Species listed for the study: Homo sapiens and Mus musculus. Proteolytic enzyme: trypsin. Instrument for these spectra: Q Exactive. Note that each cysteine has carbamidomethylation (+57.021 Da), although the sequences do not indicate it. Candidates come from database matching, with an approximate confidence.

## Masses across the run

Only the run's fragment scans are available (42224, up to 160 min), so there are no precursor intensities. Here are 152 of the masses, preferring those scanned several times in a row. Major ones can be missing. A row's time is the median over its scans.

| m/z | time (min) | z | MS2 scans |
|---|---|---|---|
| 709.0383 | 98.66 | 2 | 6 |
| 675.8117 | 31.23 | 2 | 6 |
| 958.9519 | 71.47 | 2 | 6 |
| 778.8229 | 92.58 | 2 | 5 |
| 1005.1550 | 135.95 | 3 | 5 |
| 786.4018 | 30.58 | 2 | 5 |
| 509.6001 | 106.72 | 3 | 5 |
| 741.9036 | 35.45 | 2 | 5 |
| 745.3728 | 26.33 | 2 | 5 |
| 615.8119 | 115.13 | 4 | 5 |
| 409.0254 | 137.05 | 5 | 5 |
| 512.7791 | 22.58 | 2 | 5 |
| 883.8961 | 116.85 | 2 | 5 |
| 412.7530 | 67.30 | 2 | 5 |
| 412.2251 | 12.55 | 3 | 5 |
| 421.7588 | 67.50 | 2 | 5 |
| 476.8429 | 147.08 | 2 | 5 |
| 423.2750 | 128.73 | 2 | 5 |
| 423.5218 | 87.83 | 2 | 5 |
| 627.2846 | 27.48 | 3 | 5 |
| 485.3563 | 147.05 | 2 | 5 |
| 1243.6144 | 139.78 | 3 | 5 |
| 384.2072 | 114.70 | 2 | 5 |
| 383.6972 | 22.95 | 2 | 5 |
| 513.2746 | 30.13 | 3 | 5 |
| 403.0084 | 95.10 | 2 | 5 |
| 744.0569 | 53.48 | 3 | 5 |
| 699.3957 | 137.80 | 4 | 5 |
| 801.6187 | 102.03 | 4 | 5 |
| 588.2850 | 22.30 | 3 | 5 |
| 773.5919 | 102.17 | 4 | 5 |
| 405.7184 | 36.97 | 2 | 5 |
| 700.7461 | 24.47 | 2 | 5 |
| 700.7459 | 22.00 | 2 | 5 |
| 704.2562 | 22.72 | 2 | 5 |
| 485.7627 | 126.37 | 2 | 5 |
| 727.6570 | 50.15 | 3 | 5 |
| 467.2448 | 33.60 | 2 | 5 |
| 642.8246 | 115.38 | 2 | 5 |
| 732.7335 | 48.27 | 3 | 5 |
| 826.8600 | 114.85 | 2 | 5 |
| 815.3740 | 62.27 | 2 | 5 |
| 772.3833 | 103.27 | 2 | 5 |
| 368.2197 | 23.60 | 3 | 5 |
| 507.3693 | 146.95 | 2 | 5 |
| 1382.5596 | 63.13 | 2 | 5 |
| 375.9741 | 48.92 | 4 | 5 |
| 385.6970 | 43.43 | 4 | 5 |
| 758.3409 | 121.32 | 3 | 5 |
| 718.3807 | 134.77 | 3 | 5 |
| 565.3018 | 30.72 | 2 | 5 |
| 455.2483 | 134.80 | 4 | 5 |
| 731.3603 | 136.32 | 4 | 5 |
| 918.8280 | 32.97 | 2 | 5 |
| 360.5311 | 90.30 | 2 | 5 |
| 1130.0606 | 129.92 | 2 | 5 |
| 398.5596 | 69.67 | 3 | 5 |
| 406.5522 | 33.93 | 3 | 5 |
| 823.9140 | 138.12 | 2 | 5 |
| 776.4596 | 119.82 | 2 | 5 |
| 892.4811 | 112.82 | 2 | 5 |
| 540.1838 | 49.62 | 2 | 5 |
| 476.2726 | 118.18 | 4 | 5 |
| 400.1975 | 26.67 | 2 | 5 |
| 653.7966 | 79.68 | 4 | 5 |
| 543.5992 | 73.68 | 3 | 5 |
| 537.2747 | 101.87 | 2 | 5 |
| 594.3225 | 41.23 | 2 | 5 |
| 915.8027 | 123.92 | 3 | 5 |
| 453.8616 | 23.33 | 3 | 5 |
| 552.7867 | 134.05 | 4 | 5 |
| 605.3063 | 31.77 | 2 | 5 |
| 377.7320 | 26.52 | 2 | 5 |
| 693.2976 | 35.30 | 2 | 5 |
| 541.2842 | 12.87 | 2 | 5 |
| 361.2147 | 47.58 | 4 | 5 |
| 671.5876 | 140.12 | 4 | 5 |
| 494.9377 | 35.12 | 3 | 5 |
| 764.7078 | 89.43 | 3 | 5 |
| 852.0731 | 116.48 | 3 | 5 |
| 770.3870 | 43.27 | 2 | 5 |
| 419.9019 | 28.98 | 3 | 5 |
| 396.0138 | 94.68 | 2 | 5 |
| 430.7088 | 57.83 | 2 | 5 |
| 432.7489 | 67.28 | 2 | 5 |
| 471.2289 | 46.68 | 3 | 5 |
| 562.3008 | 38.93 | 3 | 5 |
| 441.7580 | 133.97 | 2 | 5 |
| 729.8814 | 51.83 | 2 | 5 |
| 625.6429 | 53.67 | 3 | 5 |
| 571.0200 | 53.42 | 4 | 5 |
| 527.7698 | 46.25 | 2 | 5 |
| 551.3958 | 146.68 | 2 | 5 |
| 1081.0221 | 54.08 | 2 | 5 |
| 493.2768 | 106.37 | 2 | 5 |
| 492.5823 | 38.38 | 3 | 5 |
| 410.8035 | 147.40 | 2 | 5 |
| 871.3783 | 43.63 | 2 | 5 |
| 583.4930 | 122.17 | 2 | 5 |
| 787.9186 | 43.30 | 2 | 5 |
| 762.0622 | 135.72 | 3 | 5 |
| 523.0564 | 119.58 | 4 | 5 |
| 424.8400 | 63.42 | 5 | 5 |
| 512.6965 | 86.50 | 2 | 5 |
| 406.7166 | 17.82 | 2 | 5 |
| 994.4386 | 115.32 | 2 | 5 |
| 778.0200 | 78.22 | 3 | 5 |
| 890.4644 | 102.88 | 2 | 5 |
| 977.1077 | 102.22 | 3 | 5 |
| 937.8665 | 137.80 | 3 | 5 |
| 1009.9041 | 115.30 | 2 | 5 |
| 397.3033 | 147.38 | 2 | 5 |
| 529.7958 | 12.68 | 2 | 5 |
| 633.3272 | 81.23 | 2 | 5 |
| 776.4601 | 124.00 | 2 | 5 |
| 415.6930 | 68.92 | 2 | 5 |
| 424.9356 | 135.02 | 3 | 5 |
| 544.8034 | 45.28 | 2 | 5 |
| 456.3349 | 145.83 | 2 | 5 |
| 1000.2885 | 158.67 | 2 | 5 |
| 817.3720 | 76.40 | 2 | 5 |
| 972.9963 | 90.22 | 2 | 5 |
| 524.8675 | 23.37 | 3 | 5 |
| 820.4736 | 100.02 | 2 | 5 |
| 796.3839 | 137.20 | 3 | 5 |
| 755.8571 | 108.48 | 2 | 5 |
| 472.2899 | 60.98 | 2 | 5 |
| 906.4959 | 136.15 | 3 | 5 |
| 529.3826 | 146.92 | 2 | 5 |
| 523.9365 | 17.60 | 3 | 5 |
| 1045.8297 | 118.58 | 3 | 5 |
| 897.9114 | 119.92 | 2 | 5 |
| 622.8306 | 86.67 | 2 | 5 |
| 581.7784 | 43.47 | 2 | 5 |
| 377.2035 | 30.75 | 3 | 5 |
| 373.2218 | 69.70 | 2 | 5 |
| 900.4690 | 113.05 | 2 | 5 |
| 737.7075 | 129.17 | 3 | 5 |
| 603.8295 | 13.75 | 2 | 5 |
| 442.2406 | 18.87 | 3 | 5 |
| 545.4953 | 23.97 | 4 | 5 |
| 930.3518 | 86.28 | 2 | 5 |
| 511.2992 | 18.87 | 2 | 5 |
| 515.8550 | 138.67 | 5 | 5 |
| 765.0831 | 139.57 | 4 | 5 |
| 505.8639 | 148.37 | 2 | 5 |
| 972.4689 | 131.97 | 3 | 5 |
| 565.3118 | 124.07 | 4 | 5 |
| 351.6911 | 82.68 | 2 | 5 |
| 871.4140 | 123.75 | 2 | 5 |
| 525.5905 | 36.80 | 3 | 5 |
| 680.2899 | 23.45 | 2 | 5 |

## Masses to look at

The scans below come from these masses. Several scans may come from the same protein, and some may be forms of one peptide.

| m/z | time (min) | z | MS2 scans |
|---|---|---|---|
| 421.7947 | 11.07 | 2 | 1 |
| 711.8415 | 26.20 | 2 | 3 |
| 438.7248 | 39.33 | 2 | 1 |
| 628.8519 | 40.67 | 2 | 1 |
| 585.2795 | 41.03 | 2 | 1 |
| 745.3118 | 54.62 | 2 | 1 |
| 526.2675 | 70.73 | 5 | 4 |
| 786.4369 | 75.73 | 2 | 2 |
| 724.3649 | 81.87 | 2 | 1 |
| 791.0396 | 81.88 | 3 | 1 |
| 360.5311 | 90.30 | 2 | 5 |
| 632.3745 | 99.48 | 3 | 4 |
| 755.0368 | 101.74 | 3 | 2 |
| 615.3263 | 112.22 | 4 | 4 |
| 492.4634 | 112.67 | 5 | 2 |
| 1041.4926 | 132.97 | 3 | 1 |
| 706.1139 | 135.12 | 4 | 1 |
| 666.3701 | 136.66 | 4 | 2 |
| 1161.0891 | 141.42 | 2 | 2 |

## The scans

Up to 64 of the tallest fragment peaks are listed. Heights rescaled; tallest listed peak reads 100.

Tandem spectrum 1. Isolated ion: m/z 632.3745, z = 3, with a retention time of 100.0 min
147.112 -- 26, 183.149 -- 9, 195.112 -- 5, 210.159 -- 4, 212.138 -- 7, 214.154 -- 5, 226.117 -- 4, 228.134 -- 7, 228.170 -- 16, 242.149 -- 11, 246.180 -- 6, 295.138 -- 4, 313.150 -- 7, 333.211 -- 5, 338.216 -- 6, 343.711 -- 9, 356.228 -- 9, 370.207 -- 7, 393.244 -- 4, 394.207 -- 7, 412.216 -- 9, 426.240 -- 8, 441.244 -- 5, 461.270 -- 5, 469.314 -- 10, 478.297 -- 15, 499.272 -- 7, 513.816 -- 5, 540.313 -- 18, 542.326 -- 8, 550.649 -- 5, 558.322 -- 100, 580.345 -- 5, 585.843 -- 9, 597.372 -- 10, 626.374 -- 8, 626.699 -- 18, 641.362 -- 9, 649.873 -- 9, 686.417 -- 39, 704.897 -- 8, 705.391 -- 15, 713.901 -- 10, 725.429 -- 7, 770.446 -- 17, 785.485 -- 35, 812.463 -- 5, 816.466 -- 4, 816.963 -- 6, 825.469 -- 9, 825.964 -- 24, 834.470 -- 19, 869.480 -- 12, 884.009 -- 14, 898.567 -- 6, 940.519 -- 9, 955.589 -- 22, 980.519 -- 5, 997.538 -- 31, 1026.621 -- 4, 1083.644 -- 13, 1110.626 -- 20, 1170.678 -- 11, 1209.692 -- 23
Explained peaks: nothing assigned
Proposed peptide: unidentified

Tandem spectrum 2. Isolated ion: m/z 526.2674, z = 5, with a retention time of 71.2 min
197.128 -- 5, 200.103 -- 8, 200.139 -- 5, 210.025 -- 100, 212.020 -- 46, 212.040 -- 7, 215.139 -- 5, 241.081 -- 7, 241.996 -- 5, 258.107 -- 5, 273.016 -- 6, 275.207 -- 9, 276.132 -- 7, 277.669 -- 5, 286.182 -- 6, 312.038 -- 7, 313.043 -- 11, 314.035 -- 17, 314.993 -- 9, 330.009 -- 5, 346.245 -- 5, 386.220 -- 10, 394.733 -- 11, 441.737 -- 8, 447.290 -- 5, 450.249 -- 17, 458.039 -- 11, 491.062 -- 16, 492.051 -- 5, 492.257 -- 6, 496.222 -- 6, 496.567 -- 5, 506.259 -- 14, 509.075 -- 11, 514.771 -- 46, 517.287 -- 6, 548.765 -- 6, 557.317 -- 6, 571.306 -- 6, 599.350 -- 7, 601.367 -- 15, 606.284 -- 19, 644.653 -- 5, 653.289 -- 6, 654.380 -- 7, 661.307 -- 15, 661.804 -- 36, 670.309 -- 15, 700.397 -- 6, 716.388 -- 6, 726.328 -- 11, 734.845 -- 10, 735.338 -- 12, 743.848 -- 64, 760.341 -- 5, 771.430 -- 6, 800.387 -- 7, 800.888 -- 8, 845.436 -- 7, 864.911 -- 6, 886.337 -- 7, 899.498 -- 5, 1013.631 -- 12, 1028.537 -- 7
Explained peaks: 200.103 = internal-AQ, 200.139 = internal-AK, 258.107 = internal-QE, 275.207 = y2, 276.132 = internal-FQ, 346.245 = y3, 386.220 = b7²⁺, 441.737 = b8-NH3²⁺, 447.290 = y4, 450.249 = b8²⁺, 506.259 = b9-NH3²⁺, 514.771 = b9²⁺, 548.765 = y10²⁺, 571.306 = b10²⁺, 599.350 = b5, 601.367 = y6, 606.284 = y11²⁺, 661.307 = y12-H2O²⁺, 661.804 = y12-NH3²⁺, 670.309 = y12²⁺, 700.397 = b6, 716.388 = y7, 734.845 = y13-H2O²⁺, 735.338 = y13-NH3²⁺, 743.848 = y13²⁺, 771.430 = b7, 800.387 = y14²⁺, 800.888 = y14²⁺ M+1, 845.436 = y8, 864.911 = y15²⁺, 899.498 = b8, 1028.537 = b9
Proposed peptide: KKDQVTAQEIFQDNHEDGPTAKK
Reliability: near certain, 99%
Runners-up: none in contention

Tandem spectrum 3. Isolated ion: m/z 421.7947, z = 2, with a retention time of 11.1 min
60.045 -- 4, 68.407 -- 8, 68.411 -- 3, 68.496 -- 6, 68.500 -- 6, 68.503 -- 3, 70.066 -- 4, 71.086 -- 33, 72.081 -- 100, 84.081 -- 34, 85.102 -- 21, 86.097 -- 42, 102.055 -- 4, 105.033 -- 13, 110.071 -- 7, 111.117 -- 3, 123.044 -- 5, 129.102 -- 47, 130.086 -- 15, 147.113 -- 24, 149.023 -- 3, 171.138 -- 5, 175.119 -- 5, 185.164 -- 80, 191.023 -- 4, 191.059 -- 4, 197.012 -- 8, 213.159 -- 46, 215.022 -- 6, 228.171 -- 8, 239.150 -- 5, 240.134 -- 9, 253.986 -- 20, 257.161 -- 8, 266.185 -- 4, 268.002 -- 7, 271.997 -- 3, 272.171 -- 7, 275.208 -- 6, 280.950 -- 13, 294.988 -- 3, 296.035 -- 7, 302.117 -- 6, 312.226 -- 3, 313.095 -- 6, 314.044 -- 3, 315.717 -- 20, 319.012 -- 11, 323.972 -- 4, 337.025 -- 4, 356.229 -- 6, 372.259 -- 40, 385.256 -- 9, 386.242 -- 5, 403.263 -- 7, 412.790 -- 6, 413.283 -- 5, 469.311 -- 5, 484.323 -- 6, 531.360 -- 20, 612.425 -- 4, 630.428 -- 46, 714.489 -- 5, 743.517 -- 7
Explained peaks: 72.081 = imm V, 84.081 = imm K-NH3, 86.097 = imm L/I, 129.102 = y1-H2O, 130.086 = y1-NH3, 147.113 = y1, 185.164 = a2, 213.159 = b2, 228.171 = internal-VK, 257.161 = internal-KQ, 266.185 = y4²⁺, 275.208 = y2, 312.226 = b3, 315.717 = y5²⁺, 356.229 = internal-VKQ, 372.259 = y6²⁺, 385.256 = y3-H2O, 386.242 = y3-NH3, 403.263 = y3, 412.790 = parent-H2O²⁺, 413.283 = parent-NH3²⁺, 469.311 = internal-LVKQ, 484.323 = internal-VKQK, 531.360 = y4, 630.428 = y5, 743.517 = y6
Proposed peptide: VLVKQKK
Reliability: near certain, 99%
Runners-up: none in contention

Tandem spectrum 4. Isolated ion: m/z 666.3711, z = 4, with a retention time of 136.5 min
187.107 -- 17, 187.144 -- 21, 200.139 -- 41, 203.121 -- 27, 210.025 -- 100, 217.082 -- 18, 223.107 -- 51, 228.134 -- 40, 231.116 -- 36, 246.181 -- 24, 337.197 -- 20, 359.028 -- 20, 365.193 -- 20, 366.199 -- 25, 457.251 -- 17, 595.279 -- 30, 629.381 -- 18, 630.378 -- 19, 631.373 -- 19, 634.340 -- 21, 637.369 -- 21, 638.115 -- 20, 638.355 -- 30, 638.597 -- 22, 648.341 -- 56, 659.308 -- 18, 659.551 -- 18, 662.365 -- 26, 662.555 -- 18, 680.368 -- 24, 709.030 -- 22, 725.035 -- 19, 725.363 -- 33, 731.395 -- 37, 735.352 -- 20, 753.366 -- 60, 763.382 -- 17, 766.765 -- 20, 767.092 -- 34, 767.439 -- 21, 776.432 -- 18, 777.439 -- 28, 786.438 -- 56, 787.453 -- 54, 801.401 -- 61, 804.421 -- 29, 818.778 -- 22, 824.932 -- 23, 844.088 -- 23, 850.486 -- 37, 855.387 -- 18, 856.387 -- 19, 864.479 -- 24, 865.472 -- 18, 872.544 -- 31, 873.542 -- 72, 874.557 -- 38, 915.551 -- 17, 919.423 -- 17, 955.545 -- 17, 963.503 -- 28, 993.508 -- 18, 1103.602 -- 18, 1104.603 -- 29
Explained peaks: 200.139 = a3, 228.134 = b3, 246.181 = y2, 337.197 = a4, 365.193 = b4, 637.369 = y17³⁺, 735.352 = b8-H2O, 753.366 = b8, 766.765 = y21³⁺, 767.092 = y21³⁺ M+1, 786.438 = y14²⁺, 787.453 = y7, 850.486 = y15²⁺, 915.551 = y8, 955.545 = y17²⁺, 963.503 = b10
Proposed peptide: LGGHGPSFPLKGITEQQKEGLEIVK
Reliability: very likely, 90%
Runners-up: none in contention

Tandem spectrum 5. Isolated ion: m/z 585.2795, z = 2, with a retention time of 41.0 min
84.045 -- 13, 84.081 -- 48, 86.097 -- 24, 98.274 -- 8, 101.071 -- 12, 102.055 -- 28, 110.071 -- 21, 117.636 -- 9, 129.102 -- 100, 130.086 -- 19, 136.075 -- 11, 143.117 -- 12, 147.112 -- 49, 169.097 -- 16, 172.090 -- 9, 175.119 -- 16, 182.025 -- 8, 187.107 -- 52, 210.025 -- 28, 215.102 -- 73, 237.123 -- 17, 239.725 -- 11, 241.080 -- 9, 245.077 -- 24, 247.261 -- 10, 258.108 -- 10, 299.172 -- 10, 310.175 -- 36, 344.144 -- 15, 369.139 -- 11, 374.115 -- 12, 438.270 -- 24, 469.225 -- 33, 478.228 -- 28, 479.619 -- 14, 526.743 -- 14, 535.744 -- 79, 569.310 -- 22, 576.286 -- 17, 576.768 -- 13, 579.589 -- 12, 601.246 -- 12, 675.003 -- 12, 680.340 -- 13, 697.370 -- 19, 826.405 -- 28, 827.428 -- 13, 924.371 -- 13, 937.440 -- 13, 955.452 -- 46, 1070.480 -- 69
Explained peaks: 84.045 = imm E-H2O, 84.081 = imm K-NH3, 101.071 = imm Q, 102.055 = imm E, 129.102 = y1-H2O, 130.086 = y1-NH3, 136.075 = imm Y, 147.112 = y1, 187.107 = a2, 215.102 = b2, 245.077 = internal-DE, 258.108 = internal-EQ, 310.175 = y2, 344.144 = b3, 374.115 = internal-DEE, 438.270 = y3, 469.225 = y7-H2O²⁺, 478.228 = y7²⁺, 526.743 = y8-H2O²⁺, 535.744 = y8²⁺, 569.310 = y4, 576.768 = parent-NH3²⁺, 601.246 = b5, 680.340 = y5-NH3, 697.370 = y5, 826.405 = y6, 937.440 = y7-H2O, 955.452 = y7, 1070.480 = y8
Proposed peptide: VDEEQMKYK
Reliability: near certain, 99%
Runners-up: none in contention

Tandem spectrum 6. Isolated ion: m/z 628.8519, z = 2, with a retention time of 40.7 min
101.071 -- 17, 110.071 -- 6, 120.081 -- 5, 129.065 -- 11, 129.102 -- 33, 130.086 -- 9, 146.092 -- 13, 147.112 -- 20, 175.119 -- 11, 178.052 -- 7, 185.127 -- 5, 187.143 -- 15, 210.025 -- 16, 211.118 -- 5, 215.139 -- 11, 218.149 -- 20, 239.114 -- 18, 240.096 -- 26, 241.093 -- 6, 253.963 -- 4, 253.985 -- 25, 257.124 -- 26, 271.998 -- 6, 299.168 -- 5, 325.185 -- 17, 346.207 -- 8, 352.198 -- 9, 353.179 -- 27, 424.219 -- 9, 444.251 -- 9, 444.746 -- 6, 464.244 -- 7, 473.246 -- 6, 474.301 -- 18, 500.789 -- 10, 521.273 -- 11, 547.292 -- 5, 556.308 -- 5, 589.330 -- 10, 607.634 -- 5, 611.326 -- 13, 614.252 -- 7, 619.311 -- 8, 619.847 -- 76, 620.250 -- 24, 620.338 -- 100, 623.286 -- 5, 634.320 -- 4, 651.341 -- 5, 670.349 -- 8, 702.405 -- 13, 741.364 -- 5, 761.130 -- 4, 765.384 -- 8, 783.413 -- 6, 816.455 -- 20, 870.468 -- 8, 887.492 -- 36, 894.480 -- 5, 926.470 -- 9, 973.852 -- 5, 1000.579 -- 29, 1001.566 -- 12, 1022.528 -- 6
Explained peaks: 101.071 = a1, 129.102 = y1-H2O, 130.086 = y1-NH3, 147.112 = y1, 185.127 = internal-IA, 218.149 = y2, 239.114 = b2-H2O, 240.096 = b2-NH3, 257.124 = b2, 299.168 = internal-IAN, 346.207 = y3, 352.198 = b3-H2O, 353.179 = b3-NH3, 424.219 = b4-NH3, 444.251 = y8²⁺, 474.301 = y4, 500.789 = y9²⁺, 547.292 = b10-NH3²⁺, 556.308 = y10-NH3²⁺, 589.330 = y5, 619.847 = parent-H2O²⁺, 620.338 = parent-NH3²⁺, 651.341 = b6-NH3, 702.405 = y6, 765.384 = b7-H2O, 816.455 = y7, 870.468 = y8-NH3, 887.492 = y8, 1000.579 = y9, 1022.528 = b9-NH3
Proposed peptide: QQIANLDKQAK
Reliability: near certain, 99%
Runners-up: none in contention

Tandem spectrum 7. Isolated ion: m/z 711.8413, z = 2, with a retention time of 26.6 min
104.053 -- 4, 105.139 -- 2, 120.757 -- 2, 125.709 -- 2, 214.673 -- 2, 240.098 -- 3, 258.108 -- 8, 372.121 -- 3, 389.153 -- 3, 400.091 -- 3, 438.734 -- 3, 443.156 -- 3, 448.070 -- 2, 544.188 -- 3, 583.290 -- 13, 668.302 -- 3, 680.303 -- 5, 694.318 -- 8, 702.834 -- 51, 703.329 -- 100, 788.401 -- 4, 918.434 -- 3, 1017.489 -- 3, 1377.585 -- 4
Explained peaks: nothing assigned
Proposed peptide: unknown

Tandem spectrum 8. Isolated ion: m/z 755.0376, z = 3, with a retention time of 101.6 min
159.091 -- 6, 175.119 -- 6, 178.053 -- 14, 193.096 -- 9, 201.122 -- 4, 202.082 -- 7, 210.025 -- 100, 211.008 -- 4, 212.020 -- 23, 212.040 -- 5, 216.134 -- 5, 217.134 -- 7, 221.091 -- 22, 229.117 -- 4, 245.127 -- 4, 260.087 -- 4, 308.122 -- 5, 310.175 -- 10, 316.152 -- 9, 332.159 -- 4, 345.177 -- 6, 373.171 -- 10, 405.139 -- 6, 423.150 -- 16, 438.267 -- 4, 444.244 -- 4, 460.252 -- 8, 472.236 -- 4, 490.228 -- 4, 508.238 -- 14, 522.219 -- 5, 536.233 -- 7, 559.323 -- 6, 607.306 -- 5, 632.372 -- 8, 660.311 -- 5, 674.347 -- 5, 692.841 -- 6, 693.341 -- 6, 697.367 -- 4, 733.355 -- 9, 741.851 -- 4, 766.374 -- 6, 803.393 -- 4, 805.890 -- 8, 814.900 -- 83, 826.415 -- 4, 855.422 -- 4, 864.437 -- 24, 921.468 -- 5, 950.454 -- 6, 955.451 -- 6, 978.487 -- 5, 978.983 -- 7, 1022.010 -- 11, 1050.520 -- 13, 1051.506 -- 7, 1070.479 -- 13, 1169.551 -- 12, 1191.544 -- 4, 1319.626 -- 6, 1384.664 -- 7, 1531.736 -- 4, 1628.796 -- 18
Compared with scan 5, the neutral mass is about 1093.55 Da heavier. Shared peaks include that scan's y2, y3, y5, y6, y7 and y8.
Explained peaks: 193.096 = a2, 201.122 = internal-DI-CO, 216.134 = internal-SK, 217.134 = internal-PF-CO, 221.091 = b2, 229.117 = internal-DI, 245.127 = internal-PF, 260.087 = internal-GSD, 308.122 = b3, 310.175 = y2, 316.152 = internal-SDI, 332.159 = internal-PFS, 373.171 = internal-GSDI, 405.139 = b4-H2O, 423.150 = b4, 438.267 = y3, 460.252 = internal-PFSK, 472.236 = internal-KVDE, 508.238 = a5, 536.233 = b5, 559.323 = internal-PFSKV, 674.347 = internal-PFSKVD, 692.841 = y11²⁺, 693.341 = y11²⁺ M+1, 697.367 = y5, 766.374 = y12²⁺, 805.890 = y13-H2O²⁺, 814.900 = y13²⁺, 826.415 = y6, 855.422 = y14-H2O²⁺, 864.437 = y14²⁺, 955.451 = y7, 978.487 = y16²⁺, 978.983 = y16²⁺ M+1, 1022.010 = y17²⁺, 1050.520 = y18²⁺, 1070.479 = y8, 1169.551 = y9, 1384.664 = y11, 1531.736 = y12, 1628.796 = y13
Proposed peptide: YGSDIVPFSKVDEEQMKYK
Reliability: near certain, 99%
Runners-up: none in contention

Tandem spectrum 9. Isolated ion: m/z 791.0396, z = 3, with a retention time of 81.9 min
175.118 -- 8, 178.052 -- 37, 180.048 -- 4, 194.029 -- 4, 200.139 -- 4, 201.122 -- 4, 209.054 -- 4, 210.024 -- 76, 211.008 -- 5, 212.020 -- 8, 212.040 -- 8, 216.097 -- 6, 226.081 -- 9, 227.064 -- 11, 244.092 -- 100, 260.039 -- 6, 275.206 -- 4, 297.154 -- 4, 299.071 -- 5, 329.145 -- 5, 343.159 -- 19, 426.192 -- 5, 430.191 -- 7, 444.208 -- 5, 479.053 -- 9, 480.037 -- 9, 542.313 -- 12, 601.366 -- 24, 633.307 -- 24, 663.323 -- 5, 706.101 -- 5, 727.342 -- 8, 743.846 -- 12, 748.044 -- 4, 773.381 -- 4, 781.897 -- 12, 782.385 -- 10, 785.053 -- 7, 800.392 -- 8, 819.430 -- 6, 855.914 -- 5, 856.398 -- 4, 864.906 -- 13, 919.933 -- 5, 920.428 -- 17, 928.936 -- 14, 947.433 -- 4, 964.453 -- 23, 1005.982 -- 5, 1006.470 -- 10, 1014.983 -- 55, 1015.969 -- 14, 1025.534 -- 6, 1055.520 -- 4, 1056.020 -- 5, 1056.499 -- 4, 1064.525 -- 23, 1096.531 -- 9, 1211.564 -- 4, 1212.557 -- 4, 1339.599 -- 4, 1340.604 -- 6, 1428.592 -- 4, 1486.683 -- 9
Compared with scan 2, this peptide measures about 256.20 Da lighter. The peaks in common include scan 2's y2, y6, y13²⁺, y14²⁺ and y15²⁺.
Explained peaks: 200.139 = internal-AK, 201.122 = internal-VT, 216.097 = a2, 226.081 = b2-H2O, 227.064 = b2-NH3, 244.092 = b2, 275.206 = y2, 329.145 = internal-AQE, 343.159 = b3, 426.192 = b4-H2O, 430.191 = internal-TAQE, 444.208 = b4, 601.366 = y6, 743.846 = y13²⁺, 800.392 = y14²⁺, 855.914 = y15-H2O²⁺, 856.398 = y15-NH3²⁺, 864.906 = y15²⁺, 919.933 = y16-H2O²⁺, 920.428 = y16-NH3²⁺, 928.936 = y16²⁺, 964.453 = y17²⁺, 1005.982 = y18-H2O²⁺, 1006.470 = y18-NH3²⁺, 1014.983 = y18²⁺, 1055.520 = y19-H2O²⁺, 1056.020 = y19-H2O²⁺ M+1, 1064.525 = y19²⁺, 1096.531 = y10, 1211.564 = y11, 1212.557 = y11 M+1, 1339.599 = y12, 1340.604 = y12 M+1, 1486.683 = y13
Proposed peptide: DQVTAQEIFQDNHEDGPTAKK
Reliability: very likely, 90%
Runners-up: none in contention

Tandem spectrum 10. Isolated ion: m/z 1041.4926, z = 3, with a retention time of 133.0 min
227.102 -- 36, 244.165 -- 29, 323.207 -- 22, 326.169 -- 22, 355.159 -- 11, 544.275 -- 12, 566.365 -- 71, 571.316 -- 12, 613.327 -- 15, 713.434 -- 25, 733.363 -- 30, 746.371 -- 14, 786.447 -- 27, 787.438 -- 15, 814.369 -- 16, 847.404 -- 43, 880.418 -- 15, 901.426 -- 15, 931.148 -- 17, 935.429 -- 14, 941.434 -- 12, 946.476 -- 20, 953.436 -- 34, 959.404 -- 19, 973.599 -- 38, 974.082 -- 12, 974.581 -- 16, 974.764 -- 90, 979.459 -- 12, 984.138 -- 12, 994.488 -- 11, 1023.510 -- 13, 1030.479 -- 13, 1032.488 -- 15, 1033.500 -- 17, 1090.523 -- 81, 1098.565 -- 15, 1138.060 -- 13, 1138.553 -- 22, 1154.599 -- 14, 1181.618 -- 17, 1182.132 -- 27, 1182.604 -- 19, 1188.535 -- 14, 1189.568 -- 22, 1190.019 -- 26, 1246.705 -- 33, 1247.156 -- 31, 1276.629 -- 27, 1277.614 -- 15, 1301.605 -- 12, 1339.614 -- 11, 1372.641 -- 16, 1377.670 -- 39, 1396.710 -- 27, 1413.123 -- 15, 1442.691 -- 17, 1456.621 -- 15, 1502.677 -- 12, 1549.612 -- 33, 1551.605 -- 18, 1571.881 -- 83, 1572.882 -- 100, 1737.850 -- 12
Explained peaks: 733.363 = y6, 814.369 = b17-H2O²⁺, 847.404 = y7, 946.476 = y8, 1033.500 = y9, 1090.523 = y10, 1138.060 = b24²⁺, 1138.553 = y23-H2O²⁺, 1188.535 = b12, 1276.629 = y12, 1301.605 = b13, 1372.641 = b14, 1377.670 = y13
Proposed peptide: TEQGGAHFSVSSLAEGSVTSVGSVNPAENFR via the M+1 peak
Reliability: toss-up, 55%
Runners-up: none in contention

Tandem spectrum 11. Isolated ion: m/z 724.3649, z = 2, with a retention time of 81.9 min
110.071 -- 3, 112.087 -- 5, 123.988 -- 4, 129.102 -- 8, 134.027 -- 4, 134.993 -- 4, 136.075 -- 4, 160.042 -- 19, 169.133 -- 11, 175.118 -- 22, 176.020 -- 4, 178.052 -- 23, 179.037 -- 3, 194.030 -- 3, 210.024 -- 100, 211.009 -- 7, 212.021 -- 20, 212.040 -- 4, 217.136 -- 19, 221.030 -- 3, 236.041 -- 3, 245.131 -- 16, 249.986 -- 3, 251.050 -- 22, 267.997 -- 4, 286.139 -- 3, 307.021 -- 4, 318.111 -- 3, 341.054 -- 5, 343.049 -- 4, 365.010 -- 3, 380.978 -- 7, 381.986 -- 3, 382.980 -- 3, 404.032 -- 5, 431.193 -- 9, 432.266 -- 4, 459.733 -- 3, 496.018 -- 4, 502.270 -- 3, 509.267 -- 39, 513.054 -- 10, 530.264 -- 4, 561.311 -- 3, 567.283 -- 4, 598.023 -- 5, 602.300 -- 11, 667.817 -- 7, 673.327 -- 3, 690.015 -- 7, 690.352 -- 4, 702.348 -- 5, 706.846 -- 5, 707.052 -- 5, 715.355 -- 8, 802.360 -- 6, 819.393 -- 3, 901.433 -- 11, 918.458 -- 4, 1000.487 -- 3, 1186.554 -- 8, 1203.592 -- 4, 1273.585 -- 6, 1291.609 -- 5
Explained peaks: 112.087 = imm R-NH3, 175.118 = y1, 217.136 = a2, 245.131 = b2, 286.139 = internal-ADV, 318.111 = internal-MAD, 431.193 = b4, 432.266 = y3, 459.733 = y7²⁺, 502.270 = a5, 509.267 = y8²⁺, 530.264 = b5, 561.311 = y4, 602.300 = y10²⁺, 667.817 = y11²⁺, 673.327 = y5-NH3, 690.352 = y5, 715.355 = parent-H2O²⁺, 802.360 = y6-NH3, 819.393 = y6, 901.433 = y7-NH3, 918.458 = y7, 1186.554 = y10-NH3, 1203.592 = y10
Proposed peptide: LMADVVEEETRR
Reliability: near certain, 99%
Runners-up: none in contention

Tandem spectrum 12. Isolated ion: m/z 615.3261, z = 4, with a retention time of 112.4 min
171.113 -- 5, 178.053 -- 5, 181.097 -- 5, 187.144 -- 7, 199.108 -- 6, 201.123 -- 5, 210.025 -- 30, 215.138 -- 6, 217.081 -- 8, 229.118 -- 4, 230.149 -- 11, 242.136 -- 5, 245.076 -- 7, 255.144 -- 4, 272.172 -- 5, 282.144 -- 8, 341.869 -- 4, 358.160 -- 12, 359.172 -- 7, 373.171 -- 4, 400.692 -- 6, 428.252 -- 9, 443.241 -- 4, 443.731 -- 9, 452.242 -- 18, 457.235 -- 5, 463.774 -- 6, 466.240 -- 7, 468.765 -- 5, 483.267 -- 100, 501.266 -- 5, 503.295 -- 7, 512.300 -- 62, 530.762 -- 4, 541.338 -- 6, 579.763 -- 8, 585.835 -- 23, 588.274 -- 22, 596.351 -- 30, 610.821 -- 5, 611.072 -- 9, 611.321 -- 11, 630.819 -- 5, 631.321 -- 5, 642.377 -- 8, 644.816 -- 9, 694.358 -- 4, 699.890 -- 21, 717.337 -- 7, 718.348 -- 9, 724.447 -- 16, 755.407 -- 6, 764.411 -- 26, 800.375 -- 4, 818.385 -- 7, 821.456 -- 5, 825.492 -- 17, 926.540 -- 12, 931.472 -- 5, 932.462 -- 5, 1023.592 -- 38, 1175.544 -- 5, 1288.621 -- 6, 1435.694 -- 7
Explained peaks: 171.113 = internal-PT-CO, 181.097 = internal-PT-H2O, 187.144 = internal-TL-CO, 199.108 = internal-PT, 201.123 = internal-DL-CO, 215.138 = internal-TL, 217.081 = internal-TD, 229.118 = internal-DL, 230.149 = internal-KT, 242.136 = y4²⁺, 245.076 = internal-DE, 255.144 = y2-NH3, 272.172 = y2, 341.869 = y9³⁺, 358.160 = internal-LED, 359.172 = b6²⁺, 373.171 = b3, 400.692 = b7-H2O²⁺, 428.252 = internal-PTTK, 457.235 = b8-H2O²⁺, 463.774 = y8²⁺, 466.240 = b8²⁺, 483.267 = y4, 501.266 = b4, 503.295 = y9-H2O²⁺, 512.300 = y9²⁺, 530.762 = b9²⁺, 541.338 = internal-PTTKI, 579.763 = b10-NH3²⁺, 585.835 = y10²⁺, 588.274 = b10²⁺, 596.351 = y5, 610.821 = parent-H2O⁴⁺, 611.072 = parent-NH3⁴⁺, 611.321 = parent-NH3⁴⁺ M+1, 642.377 = y11²⁺, 644.816 = b11²⁺, 699.890 = y12²⁺, 717.337 = b6, 718.348 = b12²⁺, 724.447 = y6, 755.407 = y13-H2O²⁺, 764.411 = y13²⁺, 800.375 = b7-H2O, 818.385 = b7, 825.492 = y7, 926.540 = y8, 931.472 = b8, 1023.592 = y9, 1175.544 = b10, 1288.621 = b11, 1435.694 = b12
Proposed peptide: KDEKTDTLEDLFPTTKIPNPR
Reliability: near certain, 99%
Runners-up: none in contention

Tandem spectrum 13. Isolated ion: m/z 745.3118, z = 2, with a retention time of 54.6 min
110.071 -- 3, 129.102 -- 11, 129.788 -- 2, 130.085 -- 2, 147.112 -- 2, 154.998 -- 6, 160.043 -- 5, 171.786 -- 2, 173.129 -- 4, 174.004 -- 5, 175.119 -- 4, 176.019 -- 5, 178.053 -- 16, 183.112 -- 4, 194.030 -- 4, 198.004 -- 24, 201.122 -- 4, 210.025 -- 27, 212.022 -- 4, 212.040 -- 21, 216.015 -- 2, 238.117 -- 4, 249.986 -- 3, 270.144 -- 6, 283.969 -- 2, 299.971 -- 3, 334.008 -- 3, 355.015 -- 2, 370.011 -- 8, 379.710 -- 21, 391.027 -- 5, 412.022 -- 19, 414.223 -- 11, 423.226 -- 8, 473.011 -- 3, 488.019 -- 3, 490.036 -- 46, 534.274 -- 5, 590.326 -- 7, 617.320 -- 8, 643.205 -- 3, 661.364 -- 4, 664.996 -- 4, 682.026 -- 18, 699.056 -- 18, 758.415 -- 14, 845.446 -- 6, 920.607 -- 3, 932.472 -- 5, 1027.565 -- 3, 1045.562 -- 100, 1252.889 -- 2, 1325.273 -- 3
Explained peaks: nothing assigned
Proposed peptide: no reliable match

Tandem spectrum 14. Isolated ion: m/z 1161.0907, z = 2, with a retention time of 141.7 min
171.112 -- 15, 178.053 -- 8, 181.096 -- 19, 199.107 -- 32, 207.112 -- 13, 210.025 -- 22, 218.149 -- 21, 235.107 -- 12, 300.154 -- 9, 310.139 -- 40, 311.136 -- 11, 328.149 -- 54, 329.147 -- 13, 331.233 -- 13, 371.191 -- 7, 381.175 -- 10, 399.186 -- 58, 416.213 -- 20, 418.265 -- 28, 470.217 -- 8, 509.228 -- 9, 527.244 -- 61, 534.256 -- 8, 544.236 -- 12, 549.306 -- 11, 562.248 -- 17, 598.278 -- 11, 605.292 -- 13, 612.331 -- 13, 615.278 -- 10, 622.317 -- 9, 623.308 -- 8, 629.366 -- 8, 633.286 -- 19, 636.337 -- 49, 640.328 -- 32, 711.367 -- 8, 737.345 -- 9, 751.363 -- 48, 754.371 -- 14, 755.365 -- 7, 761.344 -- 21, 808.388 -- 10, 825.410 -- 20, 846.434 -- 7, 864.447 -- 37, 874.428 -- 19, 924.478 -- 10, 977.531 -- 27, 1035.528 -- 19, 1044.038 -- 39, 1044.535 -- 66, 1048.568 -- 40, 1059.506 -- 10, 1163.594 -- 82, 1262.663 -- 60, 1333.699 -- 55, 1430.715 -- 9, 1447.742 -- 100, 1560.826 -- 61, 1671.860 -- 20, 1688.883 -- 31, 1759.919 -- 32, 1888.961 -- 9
Explained peaks: 171.112 = internal-AV, 181.096 = internal-PT-H2O, 199.107 = internal-PT, 207.112 = a2, 218.149 = y2, 235.107 = b2, 300.154 = internal-DAL, 310.139 = internal-PTE-H2O, 311.136 = internal-EAQ-H2O, 328.149 = internal-PTE, 329.147 = internal-EAQ, 331.233 = y3, 399.186 = internal-APTE, 418.265 = y4, 527.244 = internal-PTEAQ, 534.256 = a5, 544.236 = b5-H2O, 549.306 = y5, 562.248 = b5, 605.292 = a6, 615.278 = b6-H2O, 633.286 = b6, 636.337 = y6, 640.328 = internal-PTEAQL, 751.363 = y7, 761.344 = b7, 846.434 = y8-H2O, 864.447 = y8, 874.428 = b8, 977.531 = y9, 1035.528 = y20-NH3²⁺, 1044.038 = y20²⁺, 1044.535 = y20²⁺ M+1, 1048.568 = y10, 1059.506 = b10, 1163.594 = y11, 1262.663 = y12, 1333.699 = y13, 1430.715 = y14-NH3, 1447.742 = y14, 1560.826 = y15, 1671.860 = y16-NH3, 1688.883 = y16, 1759.919 = y17, 1888.961 = y18
Proposed peptide: YAPTEAQLNAVDALIDSMSLAK
Reliability: near certain, 99%
Runners-up: none in contention

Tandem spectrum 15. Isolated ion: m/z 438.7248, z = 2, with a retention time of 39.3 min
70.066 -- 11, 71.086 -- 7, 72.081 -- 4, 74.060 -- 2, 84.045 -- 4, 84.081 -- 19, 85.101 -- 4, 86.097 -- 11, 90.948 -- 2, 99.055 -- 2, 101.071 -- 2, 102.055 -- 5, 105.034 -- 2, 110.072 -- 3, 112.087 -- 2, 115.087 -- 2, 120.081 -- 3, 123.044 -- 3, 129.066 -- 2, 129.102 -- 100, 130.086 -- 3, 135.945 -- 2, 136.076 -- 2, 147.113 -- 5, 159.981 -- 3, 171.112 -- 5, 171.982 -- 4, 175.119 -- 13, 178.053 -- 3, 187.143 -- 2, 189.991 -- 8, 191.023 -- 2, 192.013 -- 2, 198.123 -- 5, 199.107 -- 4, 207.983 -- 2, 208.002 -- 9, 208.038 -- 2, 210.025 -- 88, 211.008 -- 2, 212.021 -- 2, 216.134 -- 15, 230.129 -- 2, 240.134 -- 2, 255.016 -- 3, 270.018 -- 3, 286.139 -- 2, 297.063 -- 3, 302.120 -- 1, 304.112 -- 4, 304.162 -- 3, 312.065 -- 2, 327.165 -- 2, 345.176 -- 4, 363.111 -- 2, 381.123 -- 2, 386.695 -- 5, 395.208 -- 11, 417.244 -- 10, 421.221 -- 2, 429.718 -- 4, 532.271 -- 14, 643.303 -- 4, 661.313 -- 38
Explained peaks: 84.045 = imm E-H2O, 84.081 = imm K-NH3, 101.071 = imm Q, 102.055 = imm E, 129.102 = y1-H2O, 130.086 = y1-NH3, 147.113 = y1, 198.123 = b2-H2O, 199.107 = b2-NH3, 216.134 = b2, 327.165 = b3-H2O, 345.176 = b3, 386.695 = y6-NH3²⁺, 395.208 = y6²⁺, 429.718 = parent-H2O²⁺, 532.271 = y4, 643.303 = y5-H2O, 661.313 = y5
Proposed peptide: SKEEQQK
Reliability: toss-up, 55%
Runners-up: none in contention

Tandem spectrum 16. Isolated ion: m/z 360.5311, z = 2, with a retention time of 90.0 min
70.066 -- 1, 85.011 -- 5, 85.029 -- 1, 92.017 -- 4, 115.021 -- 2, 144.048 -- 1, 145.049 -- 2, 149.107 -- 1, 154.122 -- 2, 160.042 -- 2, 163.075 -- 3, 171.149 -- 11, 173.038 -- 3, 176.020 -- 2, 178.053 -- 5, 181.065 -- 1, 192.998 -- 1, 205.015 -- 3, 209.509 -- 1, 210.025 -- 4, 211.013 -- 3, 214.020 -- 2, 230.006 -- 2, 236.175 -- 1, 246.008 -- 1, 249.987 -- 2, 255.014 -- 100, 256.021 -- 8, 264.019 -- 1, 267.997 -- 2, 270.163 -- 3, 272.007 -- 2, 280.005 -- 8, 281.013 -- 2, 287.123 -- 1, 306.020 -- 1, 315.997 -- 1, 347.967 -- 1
Explained peaks: nothing assigned
Proposed peptide: no confident match

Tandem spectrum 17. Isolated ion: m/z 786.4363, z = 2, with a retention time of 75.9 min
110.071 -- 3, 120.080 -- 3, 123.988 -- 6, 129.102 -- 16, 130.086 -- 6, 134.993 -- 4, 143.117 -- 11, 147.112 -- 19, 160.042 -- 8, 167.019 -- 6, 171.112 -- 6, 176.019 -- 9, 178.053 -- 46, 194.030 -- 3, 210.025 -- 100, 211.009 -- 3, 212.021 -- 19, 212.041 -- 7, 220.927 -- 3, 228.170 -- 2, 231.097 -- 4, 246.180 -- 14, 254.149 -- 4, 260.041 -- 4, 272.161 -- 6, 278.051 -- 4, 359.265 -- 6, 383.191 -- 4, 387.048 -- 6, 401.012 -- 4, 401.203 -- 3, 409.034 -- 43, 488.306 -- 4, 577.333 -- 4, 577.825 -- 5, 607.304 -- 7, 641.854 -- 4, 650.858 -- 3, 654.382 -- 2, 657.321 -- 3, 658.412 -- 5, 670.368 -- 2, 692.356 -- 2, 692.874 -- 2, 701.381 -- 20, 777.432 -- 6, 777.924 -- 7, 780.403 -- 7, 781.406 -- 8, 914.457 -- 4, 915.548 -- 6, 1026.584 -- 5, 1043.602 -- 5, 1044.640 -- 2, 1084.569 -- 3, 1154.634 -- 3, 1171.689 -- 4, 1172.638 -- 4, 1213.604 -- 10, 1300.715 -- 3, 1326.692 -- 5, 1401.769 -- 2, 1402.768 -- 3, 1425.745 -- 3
Explained peaks: 129.102 = y1-H2O, 130.086 = y1-NH3, 143.117 = a2, 147.112 = y1, 171.112 = b2, 228.170 = y2-H2O, 246.180 = y2, 254.149 = b3-H2O, 272.161 = b3, 359.265 = y3, 383.191 = b4-H2O, 401.203 = b4, 488.306 = y4, 577.333 = y10-H2O²⁺, 577.825 = y10-NH3²⁺, 607.304 = b11²⁺, 641.854 = y11-H2O²⁺, 650.858 = y11²⁺, 657.321 = b6, 658.412 = y6, 692.874 = y12-NH3²⁺, 701.381 = y12²⁺, 777.432 = parent-H2O²⁺, 777.924 = parent-NH3²⁺, 914.457 = b8, 915.548 = y8, 1026.584 = y9-NH3, 1043.602 = y9, 1084.569 = b10, 1154.634 = y10-NH3, 1213.604 = b11, 1300.715 = y11, 1326.692 = b12, 1401.769 = y12, 1402.768 = y12 M+1, 1425.745 = b13
Proposed peptide: GITEQQKEGLEIVK
Reliability: near certain, 99%
Runners-up: none in contention

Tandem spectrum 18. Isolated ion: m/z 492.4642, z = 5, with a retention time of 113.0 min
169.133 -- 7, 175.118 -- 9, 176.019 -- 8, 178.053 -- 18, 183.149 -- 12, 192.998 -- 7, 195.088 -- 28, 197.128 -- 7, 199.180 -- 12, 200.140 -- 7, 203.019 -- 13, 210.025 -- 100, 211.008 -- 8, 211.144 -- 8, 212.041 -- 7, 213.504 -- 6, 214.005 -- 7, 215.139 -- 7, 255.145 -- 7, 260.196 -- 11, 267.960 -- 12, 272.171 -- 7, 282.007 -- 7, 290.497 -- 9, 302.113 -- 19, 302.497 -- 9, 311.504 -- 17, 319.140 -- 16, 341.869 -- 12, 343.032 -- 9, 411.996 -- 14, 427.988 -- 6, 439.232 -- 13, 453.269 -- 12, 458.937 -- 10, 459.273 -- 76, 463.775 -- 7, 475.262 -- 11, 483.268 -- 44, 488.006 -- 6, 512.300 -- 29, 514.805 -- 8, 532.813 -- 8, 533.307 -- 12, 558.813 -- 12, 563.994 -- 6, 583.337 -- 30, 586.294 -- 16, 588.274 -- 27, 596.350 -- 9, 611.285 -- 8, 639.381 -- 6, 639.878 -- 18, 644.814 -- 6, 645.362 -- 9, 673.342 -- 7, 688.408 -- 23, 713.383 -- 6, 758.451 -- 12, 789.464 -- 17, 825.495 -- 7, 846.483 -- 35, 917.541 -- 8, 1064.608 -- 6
The same neutral mass as scan 12, at another charge. Shared peaks include that scan's b11²⁺, y2, y4, y5, y7, y8²⁺, y9²⁺ and y9³⁺.
Explained peaks: 175.118 = y1, 255.145 = y2-NH3, 272.171 = y2, 341.869 = y9³⁺, 463.775 = y8²⁺, 483.268 = y4, 512.300 = y9²⁺, 588.274 = b10²⁺, 596.350 = y5, 644.814 = b11²⁺, 825.495 = y7
Proposed peptide: KDEKTDTLEDLFPTTKIPNPR
Reliability: very likely, 90%
Runners-up: none in contention

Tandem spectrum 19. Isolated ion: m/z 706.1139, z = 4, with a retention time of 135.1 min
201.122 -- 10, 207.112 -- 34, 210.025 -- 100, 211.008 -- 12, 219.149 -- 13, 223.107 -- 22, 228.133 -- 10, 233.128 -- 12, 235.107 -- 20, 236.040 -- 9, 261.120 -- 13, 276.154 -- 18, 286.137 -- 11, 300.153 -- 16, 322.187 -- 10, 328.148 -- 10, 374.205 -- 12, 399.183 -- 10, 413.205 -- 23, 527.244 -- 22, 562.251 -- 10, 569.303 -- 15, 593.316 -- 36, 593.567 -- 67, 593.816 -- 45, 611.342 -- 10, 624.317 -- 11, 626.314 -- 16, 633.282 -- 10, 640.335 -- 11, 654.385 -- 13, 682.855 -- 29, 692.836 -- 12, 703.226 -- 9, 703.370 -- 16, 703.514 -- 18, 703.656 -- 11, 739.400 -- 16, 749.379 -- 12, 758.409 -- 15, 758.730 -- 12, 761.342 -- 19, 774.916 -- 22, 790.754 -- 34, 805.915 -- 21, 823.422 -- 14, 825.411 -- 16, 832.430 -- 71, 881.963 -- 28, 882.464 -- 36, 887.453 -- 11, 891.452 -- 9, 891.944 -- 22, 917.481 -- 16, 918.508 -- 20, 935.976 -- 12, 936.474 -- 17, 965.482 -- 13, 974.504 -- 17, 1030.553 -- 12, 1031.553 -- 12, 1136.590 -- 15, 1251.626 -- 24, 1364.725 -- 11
Relative to scan 14, the neutral mass is about 500.26 Da heavier. Recurring here: scan 14's b2, b5, b6 and b7. Moved by the same mass: scan 14's y6 to 1136.590 (y10 here), y7 to 1251.626 (y11 here).
Explained peaks: 207.112 = a2, 235.107 = b2, 276.154 = y2, 286.137 = internal-AVD, 300.153 = internal-DAL, 328.148 = internal-PTE, 399.183 = internal-APTE, 527.244 = internal-PTEAQ, 562.251 = b5, 626.314 = y11²⁺, 633.282 = b6, 682.855 = y12²⁺, 739.400 = y13²⁺, 761.342 = b7, 774.916 = y14²⁺, 823.422 = y15-H2O²⁺, 832.430 = y15²⁺, 881.963 = y16²⁺, 882.464 = y16²⁺ M+1, 917.481 = y17²⁺, 974.504 = y18²⁺, 1031.553 = y9-H2O, 1136.590 = y10, 1251.626 = y11
Proposed peptide: YAPTEAQLNAVDALIDSMSLAKKDEK
Reliability: near certain, 99%
Runners-up: none in contention

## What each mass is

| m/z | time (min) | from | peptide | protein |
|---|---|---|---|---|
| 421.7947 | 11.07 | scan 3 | VLVKQKK | XRCC5 |
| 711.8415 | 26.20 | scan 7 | unknown | - |
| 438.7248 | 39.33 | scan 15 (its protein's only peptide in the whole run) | SKEEQQK (uncertain) | Mrps5, if the peptide is right (rests on one peptide) |
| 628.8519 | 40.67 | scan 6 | QQIANLDKQAK | USP39 |
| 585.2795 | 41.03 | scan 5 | VDEEQMKYK | XRCC5 |
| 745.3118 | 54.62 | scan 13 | unknown | - |
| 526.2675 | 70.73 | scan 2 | KKDQVTAQEIFQDNHEDGPTAKK | XRCC5 |
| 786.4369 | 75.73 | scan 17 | GITEQQKEGLEIVK | XRCC5 |
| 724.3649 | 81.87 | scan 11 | LMADVVEEETRR | DCP1A |
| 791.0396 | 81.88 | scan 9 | DQVTAQEIFQDNHEDGPTAKK | XRCC5 |
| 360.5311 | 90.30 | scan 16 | unknown | - |
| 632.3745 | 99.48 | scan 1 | unknown | - |
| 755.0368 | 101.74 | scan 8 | YGSDIVPFSKVDEEQMKYK | XRCC5 |
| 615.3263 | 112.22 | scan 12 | KDEKTDTLEDLFPTTKIPNPR | XRCC5 |
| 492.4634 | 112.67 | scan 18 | KDEKTDTLEDLFPTTKIPNPR | XRCC5 |
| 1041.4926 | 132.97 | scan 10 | TEQGGAHFSVSSLAEGSVTSVGSVNPAENFR via the M+1 peak (uncertain) | XRCC5, if the peptide is right |
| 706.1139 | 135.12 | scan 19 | YAPTEAQLNAVDALIDSMSLAKKDEK | XRCC5 |
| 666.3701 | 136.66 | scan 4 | LGGHGPSFPLKGITEQQKEGLEIVK | XRCC5 |
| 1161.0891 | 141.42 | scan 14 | YAPTEAQLNAVDALIDSMSLAK | XRCC5 |

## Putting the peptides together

- Scans 2, 3, 4, 5, 8, 9, 12, 14, 17, 18 and 19: 10 peptides of X-ray repair cross-complementing protein 5 (XRCC5, P13010). These scans cover residues 185-209, 316-334, 444-486, 544-566 and 600-606 of its 732 residues. Scan 10 may belong here too.